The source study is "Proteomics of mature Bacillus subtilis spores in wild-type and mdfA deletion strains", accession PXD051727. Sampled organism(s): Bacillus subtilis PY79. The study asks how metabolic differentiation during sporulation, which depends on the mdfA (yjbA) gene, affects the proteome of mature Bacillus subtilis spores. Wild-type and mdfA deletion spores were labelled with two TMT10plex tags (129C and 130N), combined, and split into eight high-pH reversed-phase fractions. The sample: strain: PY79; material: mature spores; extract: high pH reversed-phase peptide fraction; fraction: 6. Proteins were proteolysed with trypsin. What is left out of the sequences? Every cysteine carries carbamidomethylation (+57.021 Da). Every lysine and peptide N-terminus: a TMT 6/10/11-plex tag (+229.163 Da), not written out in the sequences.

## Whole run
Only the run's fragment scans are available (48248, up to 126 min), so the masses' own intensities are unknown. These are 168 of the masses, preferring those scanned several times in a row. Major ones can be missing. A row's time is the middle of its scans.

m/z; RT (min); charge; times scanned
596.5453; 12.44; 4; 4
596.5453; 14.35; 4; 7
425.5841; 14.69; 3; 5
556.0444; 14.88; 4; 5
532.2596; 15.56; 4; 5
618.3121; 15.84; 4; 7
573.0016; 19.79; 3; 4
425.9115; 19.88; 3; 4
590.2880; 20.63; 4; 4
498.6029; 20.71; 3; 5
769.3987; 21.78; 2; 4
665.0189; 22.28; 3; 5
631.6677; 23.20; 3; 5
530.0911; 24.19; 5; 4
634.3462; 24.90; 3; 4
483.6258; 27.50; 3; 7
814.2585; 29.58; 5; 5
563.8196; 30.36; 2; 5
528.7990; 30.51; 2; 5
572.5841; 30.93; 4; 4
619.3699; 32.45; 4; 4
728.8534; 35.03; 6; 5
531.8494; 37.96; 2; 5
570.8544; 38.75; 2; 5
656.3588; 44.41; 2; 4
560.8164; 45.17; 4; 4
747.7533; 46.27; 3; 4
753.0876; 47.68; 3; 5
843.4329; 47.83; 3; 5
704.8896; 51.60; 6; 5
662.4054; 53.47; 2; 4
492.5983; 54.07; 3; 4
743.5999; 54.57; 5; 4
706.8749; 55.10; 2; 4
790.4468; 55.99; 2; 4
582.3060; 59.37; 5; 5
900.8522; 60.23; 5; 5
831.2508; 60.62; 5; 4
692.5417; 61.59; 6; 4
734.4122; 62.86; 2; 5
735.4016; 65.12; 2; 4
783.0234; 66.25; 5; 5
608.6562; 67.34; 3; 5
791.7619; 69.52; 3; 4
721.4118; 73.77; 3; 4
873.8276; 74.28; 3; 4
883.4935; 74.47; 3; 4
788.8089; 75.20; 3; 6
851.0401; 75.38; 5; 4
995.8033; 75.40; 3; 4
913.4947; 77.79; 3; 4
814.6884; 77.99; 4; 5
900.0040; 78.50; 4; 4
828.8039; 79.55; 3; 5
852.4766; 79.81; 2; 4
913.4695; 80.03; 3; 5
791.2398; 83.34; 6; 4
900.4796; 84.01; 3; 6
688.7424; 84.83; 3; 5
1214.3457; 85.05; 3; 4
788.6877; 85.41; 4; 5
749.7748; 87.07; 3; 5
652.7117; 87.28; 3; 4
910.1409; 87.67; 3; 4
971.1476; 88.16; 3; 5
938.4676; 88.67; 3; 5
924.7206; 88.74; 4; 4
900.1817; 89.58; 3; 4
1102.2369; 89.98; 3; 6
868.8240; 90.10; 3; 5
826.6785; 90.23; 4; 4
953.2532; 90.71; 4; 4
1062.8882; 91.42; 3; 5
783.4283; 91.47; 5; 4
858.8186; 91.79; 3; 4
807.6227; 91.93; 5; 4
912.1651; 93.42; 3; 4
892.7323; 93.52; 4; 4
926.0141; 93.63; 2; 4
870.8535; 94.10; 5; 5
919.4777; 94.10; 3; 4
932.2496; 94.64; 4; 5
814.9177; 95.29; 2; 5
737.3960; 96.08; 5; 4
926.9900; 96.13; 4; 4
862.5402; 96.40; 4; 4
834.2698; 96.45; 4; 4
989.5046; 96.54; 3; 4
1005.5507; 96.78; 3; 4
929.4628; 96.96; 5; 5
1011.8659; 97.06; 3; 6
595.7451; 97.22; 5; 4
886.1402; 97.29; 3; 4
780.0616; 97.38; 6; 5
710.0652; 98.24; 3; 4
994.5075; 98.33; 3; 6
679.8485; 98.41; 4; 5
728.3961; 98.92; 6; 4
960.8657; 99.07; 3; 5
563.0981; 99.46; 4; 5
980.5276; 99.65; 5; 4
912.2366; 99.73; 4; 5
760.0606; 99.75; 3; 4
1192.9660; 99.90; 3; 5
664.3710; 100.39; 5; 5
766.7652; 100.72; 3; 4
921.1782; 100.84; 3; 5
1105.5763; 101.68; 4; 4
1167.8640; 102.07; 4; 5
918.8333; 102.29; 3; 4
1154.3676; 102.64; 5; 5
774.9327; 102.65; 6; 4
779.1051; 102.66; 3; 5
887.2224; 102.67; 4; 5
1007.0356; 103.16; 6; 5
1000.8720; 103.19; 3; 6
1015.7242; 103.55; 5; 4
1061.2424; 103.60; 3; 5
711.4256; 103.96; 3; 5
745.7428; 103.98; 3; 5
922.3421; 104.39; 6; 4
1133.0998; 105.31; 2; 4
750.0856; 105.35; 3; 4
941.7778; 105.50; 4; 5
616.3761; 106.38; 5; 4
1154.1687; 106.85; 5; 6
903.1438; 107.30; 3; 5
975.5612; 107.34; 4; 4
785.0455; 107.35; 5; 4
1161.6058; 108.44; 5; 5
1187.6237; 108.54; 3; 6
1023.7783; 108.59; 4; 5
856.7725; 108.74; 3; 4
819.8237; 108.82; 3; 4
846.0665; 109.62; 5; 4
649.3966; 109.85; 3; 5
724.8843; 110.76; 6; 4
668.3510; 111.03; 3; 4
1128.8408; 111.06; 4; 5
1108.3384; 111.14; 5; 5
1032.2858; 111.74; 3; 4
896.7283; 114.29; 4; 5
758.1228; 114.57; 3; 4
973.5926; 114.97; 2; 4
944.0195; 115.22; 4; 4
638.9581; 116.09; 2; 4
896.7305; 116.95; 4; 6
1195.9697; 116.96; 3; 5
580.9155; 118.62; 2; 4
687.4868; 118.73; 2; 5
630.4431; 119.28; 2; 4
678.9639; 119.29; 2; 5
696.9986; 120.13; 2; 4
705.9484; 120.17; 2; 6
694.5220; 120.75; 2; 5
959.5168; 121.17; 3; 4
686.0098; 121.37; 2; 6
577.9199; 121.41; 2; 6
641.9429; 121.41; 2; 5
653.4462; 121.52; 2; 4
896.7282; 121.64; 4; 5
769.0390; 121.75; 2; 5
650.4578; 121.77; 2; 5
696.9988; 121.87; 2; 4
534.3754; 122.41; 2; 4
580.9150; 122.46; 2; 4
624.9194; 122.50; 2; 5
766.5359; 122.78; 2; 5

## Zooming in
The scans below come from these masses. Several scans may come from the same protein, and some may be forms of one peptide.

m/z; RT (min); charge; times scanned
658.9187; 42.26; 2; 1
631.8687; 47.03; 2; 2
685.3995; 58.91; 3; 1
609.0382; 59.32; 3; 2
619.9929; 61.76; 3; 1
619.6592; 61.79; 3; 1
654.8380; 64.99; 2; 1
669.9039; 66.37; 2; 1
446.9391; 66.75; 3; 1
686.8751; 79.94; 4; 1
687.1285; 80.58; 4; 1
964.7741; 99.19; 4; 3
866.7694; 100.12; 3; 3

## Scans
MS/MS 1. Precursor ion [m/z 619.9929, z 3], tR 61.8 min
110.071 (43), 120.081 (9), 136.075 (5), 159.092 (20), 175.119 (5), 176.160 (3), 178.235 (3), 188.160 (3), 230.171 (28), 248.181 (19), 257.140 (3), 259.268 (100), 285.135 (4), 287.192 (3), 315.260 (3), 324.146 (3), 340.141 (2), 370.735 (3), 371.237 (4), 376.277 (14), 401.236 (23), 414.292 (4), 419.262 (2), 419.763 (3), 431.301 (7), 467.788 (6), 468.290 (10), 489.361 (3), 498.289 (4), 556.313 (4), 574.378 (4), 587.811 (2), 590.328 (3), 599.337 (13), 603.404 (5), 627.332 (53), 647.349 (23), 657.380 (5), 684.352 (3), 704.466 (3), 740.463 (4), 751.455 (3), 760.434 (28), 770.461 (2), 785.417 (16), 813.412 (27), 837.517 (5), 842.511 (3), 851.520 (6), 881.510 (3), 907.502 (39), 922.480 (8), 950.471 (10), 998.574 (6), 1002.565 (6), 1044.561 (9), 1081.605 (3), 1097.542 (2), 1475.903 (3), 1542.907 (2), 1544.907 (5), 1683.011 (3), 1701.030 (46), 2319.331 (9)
Candidates, best first: {"GNPEWHFIGSLQSR as its M+1 isotope": 0.99}
Explained peaks:
627.33	b4
110.07	imm H
907.50	y8
230.17	tag ion
760.43	y7
813.41	b5
401.24	b2
647.35	y6
159.09	imm W
785.42	a5
599.34	a4
950.47	b6
120.08	imm F
1044.56	y9
922.48	a6
175.12	y1
498.29	b3
285.14	HF internal
257.14	HF-CO internal
287.19	b1
324.15	WH internal
590.33	y5
1097.54	b7

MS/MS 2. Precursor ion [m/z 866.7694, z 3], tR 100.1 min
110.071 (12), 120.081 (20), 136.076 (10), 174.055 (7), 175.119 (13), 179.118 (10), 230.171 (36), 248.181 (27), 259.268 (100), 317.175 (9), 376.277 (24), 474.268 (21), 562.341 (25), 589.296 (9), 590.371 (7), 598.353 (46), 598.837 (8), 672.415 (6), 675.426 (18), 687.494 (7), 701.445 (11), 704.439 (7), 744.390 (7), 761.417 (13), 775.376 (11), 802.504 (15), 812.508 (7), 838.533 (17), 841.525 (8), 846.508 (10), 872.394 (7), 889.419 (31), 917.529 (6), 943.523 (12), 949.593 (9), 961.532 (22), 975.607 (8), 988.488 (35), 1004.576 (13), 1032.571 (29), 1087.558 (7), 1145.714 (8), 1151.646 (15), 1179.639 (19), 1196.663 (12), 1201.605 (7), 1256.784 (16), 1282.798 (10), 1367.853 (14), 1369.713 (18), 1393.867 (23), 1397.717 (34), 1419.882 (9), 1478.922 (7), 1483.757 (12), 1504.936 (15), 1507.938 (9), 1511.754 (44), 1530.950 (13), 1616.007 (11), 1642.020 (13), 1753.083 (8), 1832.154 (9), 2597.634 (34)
Candidates, best first: unknown

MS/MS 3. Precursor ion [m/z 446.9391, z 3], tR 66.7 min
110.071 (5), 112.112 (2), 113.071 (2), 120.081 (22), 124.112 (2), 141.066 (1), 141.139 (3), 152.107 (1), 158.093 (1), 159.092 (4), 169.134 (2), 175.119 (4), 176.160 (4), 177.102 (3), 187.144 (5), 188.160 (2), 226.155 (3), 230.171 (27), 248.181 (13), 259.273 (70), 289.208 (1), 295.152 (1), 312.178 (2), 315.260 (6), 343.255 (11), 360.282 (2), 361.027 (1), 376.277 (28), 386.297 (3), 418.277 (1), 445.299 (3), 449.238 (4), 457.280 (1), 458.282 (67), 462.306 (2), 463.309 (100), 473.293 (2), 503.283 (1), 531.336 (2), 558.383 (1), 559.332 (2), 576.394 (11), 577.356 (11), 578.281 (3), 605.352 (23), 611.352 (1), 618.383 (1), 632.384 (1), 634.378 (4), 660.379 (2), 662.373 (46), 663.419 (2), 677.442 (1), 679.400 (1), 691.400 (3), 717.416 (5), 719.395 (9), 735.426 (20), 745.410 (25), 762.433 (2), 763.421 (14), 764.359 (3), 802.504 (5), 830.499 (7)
Candidates, best first: {"LDFGTISK": 0.99}
Explained peaks:
463.31	y2
458.28	b2
662.37	b4
376.28	y1
230.17	tag ion
745.41	b5-H2O
605.35	b3
120.08	imm F
735.43	a5
763.42	b5
343.26	b1
576.39	y3
577.36	a3
315.26	a1
634.38	a4
445.30	y2-H2O
558.38	y3-H2O
677.44	y4

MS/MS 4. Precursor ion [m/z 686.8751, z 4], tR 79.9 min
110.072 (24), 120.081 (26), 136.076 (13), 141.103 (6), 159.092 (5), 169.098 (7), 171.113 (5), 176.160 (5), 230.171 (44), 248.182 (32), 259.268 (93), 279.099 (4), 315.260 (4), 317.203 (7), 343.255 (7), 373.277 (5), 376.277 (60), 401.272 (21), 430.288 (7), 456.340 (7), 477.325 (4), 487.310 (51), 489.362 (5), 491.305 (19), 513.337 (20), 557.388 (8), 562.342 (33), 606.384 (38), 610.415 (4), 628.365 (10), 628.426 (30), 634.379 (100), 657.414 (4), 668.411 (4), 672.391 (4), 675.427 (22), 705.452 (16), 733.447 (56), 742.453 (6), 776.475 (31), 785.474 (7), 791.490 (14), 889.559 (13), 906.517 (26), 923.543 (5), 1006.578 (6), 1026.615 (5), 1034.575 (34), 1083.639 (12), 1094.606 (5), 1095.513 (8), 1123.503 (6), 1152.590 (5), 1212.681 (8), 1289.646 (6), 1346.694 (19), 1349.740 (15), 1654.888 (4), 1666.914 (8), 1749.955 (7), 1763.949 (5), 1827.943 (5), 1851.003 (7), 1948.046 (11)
Candidates, best first: {"SIGFVPTM(+15.99)GFLHEGHLTLADK": 0.99}
Explained peaks:
634.38	b4
376.28	y1
733.45	b5
487.31	b3
230.17	tag ion
606.38	a4
562.34	y3
776.48	y5
120.08	imm F
110.07	imm H
675.43	y4
491.31	y2
705.45	a5
1349.74	y10
889.56	y6
1083.64	y8
1948.05	y16-CH4SO
1212.68	y9
1666.91	y13
1851.00	y15-CH4SO
317.20	b1
430.29	b2
1749.96	y14-CH4SO
171.11	IG internal
1026.62	y7
1654.89	b14-CH4SO
657.41	y4-H2O

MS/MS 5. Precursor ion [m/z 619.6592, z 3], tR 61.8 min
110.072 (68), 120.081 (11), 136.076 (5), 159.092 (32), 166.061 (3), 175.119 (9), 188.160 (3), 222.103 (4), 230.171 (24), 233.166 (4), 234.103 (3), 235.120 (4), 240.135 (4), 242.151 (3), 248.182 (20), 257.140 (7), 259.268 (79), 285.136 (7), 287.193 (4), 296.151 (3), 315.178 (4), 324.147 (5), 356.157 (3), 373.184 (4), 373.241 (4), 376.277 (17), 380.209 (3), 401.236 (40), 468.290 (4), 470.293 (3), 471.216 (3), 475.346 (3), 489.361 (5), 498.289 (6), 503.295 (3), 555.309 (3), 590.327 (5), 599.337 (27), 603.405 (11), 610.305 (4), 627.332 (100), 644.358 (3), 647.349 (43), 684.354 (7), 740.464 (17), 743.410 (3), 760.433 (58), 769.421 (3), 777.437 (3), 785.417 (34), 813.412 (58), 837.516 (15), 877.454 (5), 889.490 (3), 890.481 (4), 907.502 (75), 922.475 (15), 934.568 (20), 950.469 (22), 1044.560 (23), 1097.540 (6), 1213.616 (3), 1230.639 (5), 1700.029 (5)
Candidates, best first: {"GNPEWHFIGSLQSR": 0.99}
Explained peaks:
627.33	b4
907.50	y8
110.07	imm H
760.43	y7
813.41	b5
647.35	y6
401.24	b2
785.42	a5
159.09	imm W
599.34	a4
230.17	tag ion
1044.56	y9
950.47	b6
922.48	a6
120.08	imm F
175.12	y1
257.14	HF-CO internal
285.14	HF internal
1097.54	b7
498.29	b3
324.15	WH internal
1230.64	y10
590.33	y5
373.24	a2
287.19	b1
890.48	y8-NH3
373.18	y3-NH3
610.31	b4-NH3
296.15	WH-CO internal
889.49	y8-H2O
1213.62	y10-NH3
242.15	LQ internal
743.41	y7-NH3
471.22	WHF internal
470.29	a3
503.30	y4

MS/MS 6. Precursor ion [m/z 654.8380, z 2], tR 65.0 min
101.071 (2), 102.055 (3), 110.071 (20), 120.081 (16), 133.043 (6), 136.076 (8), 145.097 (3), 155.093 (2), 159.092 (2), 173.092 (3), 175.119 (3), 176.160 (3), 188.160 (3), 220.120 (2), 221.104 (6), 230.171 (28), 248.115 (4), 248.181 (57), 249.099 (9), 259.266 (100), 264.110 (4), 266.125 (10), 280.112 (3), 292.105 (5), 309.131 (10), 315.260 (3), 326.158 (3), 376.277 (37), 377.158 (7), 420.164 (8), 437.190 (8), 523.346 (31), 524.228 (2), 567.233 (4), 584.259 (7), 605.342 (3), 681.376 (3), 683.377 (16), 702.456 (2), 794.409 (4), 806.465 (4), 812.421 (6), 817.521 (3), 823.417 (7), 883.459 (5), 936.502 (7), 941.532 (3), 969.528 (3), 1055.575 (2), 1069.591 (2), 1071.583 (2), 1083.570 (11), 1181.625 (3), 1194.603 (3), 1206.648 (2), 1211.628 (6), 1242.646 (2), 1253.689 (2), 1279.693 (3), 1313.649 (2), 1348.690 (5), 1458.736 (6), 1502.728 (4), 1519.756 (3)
Candidates, best first: no peptide assigned

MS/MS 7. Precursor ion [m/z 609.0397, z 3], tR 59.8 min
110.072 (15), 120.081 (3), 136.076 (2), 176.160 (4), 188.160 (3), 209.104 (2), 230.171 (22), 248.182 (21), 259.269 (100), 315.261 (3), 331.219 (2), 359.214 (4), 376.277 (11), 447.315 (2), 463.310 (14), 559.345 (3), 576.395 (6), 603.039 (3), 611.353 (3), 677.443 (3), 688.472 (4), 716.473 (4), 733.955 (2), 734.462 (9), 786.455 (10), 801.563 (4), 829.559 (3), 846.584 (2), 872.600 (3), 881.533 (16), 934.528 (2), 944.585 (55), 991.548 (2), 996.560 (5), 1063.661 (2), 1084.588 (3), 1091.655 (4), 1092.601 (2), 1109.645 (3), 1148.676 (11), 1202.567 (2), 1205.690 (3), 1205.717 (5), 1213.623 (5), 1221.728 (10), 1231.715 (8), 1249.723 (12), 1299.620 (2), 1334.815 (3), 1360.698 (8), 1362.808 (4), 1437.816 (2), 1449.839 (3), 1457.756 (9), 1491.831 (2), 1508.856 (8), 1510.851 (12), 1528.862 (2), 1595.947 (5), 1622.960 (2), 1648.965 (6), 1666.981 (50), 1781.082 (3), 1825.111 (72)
Relative to scan 3, the neutral mass is about 486.30 Da heavier. Shared peaks include that scan's y1, y2, y3 and y4. Shifted by that mass: that scan's b1 to 829.56 (b3 here), b2 to 944.59 (b4 here), b3 to 1091.66 (b5 here), b4 to 1148.68 (b6 here), b5 to 1249.72 (b7 here).
Candidates, best first: {"EKLDFGTISK": 0.99}
Explained peaks:
1825.11	precursor
944.59	b4
230.17	tag ion
881.53	y6
463.31	y2
1249.72	b7
1148.68	b6
376.28	y1
1221.73	a7
734.46	y5
1231.72	b7-H2O
576.40	y3
996.56	y7
716.47	b2
1362.81	b8
801.56	a3
1091.66	b5
359.21	b1
688.47	a2
677.44	y4
1109.65	y8
1334.82	a8
1449.84	b9
829.56	b3
120.08	imm F
603.04	precursor-H2O^3
733.96	y9^2
1063.66	a5
331.22	a1

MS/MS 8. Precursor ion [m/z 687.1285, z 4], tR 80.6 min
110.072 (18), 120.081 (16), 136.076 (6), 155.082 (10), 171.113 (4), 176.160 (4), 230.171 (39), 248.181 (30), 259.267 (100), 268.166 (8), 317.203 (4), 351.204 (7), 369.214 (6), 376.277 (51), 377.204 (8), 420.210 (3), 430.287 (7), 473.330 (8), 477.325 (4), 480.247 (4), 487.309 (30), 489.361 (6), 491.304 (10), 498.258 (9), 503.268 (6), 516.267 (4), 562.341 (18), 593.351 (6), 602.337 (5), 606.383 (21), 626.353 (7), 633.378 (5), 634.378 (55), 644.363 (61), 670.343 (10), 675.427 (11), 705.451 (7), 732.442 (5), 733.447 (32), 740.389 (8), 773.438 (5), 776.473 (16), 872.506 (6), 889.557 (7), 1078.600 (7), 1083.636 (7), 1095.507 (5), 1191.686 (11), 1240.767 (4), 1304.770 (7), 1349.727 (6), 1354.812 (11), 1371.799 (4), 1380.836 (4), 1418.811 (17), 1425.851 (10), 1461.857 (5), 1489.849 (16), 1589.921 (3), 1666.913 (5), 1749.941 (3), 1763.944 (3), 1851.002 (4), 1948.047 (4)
Candidates, best first: {"SIGFVPTM(+15.99)GFLHEGHLTLADK as its M+1 isotope": 0.98}
Explained peaks:
634.38	b4
376.28	y1
230.17	tag ion
733.45	b5
487.31	b3
606.38	a4
110.07	imm H
562.34	y3
776.47	y5
120.08	imm F
675.43	y4
491.30	y2
705.45	a5
1083.64	y8
889.56	y6
430.29	b2
1666.91	y13
1948.05	y16-CH4SO
317.20	b1
1851.00	y15-CH4SO

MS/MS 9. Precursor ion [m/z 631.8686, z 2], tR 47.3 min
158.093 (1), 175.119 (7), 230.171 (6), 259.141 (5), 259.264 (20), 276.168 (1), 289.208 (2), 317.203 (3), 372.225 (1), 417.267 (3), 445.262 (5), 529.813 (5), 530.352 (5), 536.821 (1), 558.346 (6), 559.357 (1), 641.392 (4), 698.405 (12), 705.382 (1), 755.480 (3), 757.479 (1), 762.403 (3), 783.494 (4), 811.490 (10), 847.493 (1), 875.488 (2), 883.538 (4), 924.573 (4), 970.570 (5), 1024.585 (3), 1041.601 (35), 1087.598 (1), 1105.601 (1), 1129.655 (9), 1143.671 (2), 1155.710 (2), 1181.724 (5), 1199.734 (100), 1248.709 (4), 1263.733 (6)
Candidates, best first: not identified

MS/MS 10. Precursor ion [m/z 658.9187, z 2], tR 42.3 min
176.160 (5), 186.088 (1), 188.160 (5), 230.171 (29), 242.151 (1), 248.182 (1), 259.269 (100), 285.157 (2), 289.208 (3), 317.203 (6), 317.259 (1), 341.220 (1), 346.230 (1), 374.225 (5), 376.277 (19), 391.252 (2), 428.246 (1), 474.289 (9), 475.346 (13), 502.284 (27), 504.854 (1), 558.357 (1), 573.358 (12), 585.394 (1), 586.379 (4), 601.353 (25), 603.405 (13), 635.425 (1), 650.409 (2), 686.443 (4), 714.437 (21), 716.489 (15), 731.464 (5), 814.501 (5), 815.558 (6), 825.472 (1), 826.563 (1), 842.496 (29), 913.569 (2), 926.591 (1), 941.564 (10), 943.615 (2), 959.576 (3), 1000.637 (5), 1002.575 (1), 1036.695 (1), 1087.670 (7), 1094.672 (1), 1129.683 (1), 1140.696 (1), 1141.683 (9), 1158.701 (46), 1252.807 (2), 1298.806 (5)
Candidates, best first: {"SGQVLQVK": 0.99}
Explained peaks:
842.50	b6
230.17	tag ion
502.28	b3
601.35	b4
714.44	b5
376.28	y1
716.49	y4
603.41	y3
475.35	y2
573.36	a4
941.56	b7
474.29	a3
815.56	y5
317.20	b1
814.50	a6
1000.64	y7
374.23	b2
586.38	y3-NH3
686.44	a5
289.21	a1
913.57	a7
650.41	precursor-NH3^2
943.62	y6
285.16	GQV internal
341.22	QVL internal
585.39	y3-H2O
346.23	a2
186.09	GQ internal
825.47	b6-NH3
926.59	y6-NH3
242.15	LQ internal

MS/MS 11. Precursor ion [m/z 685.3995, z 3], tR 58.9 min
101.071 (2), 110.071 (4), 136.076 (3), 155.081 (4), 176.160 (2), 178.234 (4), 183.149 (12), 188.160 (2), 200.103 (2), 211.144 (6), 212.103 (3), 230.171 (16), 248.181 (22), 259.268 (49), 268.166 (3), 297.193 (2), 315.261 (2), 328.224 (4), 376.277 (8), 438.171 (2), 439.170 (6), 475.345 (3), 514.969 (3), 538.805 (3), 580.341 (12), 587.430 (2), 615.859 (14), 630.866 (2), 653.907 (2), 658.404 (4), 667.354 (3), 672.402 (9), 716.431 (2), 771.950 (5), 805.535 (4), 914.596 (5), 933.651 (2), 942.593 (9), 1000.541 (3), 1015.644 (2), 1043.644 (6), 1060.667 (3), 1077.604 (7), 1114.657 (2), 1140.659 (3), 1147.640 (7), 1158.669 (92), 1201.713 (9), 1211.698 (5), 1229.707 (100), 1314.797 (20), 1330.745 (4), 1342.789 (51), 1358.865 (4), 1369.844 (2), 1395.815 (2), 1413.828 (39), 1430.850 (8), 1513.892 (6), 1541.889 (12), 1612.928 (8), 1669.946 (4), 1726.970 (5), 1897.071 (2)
Candidates, best first: {"KFAHTDAIAQAGGPLV": 0.99}
Explained peaks:
1229.71	b7
1158.67	b6
1342.79	b8
1413.83	b9
1314.80	a8
230.17	tag ion
1541.89	b10
183.15	PL-CO internal
942.59	b4
1201.71	a7
1612.93	b11
211.14	PL internal
1513.89	a10
1043.64	b5
1726.97	b13
914.60	a4
1211.70	b7-H2O
805.54	b3
155.08	GP internal
1669.95	b12
110.07	imm H
328.22	y3
212.10	GGP internal
1140.66	b6-H2O
268.17	GPL internal
1015.64	a5
200.10	AQ internal
101.07	imm Q
1395.82	b9-H2O
587.43	b1

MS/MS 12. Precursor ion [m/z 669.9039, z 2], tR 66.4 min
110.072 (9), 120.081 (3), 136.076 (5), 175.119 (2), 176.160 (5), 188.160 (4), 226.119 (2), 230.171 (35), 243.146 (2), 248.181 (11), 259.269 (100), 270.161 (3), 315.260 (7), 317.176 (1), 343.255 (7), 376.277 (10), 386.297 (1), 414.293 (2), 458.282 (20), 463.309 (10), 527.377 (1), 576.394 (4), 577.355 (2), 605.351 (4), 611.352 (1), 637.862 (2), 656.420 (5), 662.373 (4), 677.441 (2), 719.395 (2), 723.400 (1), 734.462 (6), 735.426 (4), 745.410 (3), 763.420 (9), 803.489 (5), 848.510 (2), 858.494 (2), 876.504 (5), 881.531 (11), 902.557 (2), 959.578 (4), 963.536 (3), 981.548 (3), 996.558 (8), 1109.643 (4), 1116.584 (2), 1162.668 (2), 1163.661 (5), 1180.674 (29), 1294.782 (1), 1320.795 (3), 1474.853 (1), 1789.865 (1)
The same neutral mass as scan 3, in a different charge state and at about the same time. Shared peaks include that scan's b2, b3, b4, b5, y1, y2, y3 and y4.
Candidates, best first: {"LDFGTISK": 0.99}
Explained peaks:
230.17	tag ion
458.28	b2
881.53	y6
463.31	y2
376.28	y1
763.42	b5
996.56	y7
343.26	b1
315.26	a1
734.46	y5
876.50	b6
662.37	b4
576.39	y3
735.43	a5
605.35	b3
963.54	b7
120.08	imm F
745.41	b5-H2O
848.51	a6
677.44	y4
577.36	a3
858.49	b6-H2O

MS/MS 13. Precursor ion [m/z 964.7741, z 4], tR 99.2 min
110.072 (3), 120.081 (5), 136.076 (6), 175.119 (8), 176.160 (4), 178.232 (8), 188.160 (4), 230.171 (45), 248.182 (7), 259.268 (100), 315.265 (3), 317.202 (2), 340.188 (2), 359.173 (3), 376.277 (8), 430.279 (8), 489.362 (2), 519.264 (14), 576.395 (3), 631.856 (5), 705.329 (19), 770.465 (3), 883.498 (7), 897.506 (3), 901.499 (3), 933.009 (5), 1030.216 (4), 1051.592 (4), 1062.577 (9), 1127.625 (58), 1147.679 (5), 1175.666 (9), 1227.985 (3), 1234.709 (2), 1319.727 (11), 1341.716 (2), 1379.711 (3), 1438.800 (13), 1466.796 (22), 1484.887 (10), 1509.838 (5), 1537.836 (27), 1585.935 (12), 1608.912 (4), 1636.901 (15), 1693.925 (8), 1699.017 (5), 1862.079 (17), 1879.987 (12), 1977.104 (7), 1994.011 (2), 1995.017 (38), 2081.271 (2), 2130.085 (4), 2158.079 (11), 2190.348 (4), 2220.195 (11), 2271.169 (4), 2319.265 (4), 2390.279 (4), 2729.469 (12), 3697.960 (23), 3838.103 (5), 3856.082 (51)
Candidates, best first: {"SSDADKLSGFAVGADDYITKPFNPLELAAR": 0.99}
Explained peaks:
1127.63	y10
3856.08	precursor
230.17	tag ion
1995.02	b16
1537.84	b11
1466.80	b10
705.33	b5
1862.08	y14
1636.90	b12
519.26	b3
1438.80	a10
1879.99	b15
1585.94	y12
2729.47	b20
2220.20	y18
1319.73	b9
2158.08	b17
1484.89	y11
1175.67	b7
175.12	y1
430.28	y4
1693.93	b13
1977.10	y15
883.50	y8
136.08	imm Y
1509.84	a11
1699.02	y13
631.86	b8^2
1147.68	a7
120.08	imm F
2319.27	y19
2271.17	b18
1608.91	a12
2130.09	a17
359.17	PFN internal
317.20	b1
340.19	PLE internal

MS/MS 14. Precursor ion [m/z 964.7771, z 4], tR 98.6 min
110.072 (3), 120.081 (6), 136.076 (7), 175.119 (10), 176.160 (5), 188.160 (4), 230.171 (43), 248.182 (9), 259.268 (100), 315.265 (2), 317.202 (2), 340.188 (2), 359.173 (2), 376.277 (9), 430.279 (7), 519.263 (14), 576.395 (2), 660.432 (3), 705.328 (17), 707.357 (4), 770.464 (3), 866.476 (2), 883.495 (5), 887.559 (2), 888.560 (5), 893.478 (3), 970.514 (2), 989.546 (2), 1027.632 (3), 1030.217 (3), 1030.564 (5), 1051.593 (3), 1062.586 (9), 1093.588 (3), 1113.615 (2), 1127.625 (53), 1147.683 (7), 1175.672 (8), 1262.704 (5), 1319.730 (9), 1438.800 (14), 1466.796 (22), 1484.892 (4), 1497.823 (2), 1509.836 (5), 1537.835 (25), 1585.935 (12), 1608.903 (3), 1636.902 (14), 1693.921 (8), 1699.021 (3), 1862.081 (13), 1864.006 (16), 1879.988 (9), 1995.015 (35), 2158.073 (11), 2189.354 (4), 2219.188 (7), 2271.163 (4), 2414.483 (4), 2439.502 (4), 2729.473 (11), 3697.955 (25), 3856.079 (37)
Same precursor as scan 13. Shared peaks include that scan's y1, y4, y8, y10, y11, y12, y13 and y14.
Candidates, best first: {"SSDADKLSGFAVGADDYITKPFNPLELAAR": 0.99}
Explained peaks:
1127.63	y10
230.17	tag ion
3856.08	precursor
1995.02	b16
1537.84	b11
1466.80	b10
705.33	b5
1636.90	b12
519.26	b3
1438.80	a10
1862.08	y14
1585.94	y12
2158.07	b17
2729.47	b20
175.12	y1
1319.73	b9
1062.59	b6
1879.99	b15
1175.67	b7
1693.92	b13
1147.68	a7
430.28	y4
136.08	imm Y
120.08	imm F
1030.56	y9
1262.70	b8
883.50	y8
1509.84	a11
1484.89	y11
2271.16	b18
1608.90	a12
1699.02	y13
359.17	PFN internal
866.48	y8-NH3
340.19	PLE internal
317.20	b1

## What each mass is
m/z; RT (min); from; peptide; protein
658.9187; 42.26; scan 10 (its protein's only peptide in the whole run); SGQVLQVK; minC (rests on one peptide)
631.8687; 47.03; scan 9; no label; -
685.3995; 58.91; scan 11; KFAHTDAIAQAGGPLV; pckA
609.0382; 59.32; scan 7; EKLDFGTISK; spoVIF
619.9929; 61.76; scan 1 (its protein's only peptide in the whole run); GNPEWHFIGSLQSR as its M+1 isotope; ylmE (rests on one peptide)
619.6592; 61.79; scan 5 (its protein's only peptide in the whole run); GNPEWHFIGSLQSR; ylmE (rests on one peptide)
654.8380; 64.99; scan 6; no label; -
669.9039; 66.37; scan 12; LDFGTISK; spoVIF
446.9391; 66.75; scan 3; LDFGTISK; spoVIF
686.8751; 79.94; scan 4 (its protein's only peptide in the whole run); SIGFVPTM(+15.99)GFLHEGHLTLADK; panC (rests on one peptide)
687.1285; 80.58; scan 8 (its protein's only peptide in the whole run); SIGFVPTM(+15.99)GFLHEGHLTLADK as its M+1 isotope; panC (rests on one peptide)
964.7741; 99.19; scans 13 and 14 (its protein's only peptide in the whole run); SSDADKLSGFAVGADDYITKPFNPLELAAR; yvrH (rests on one peptide)
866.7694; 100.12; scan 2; no label; -

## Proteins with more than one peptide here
- Scans 3, 7 and 12: 2 peptides of Sporulation-specific transcription factor SpoVIF (spoVIF, O31625). These scans cover residues 70-79 of its 84 residues.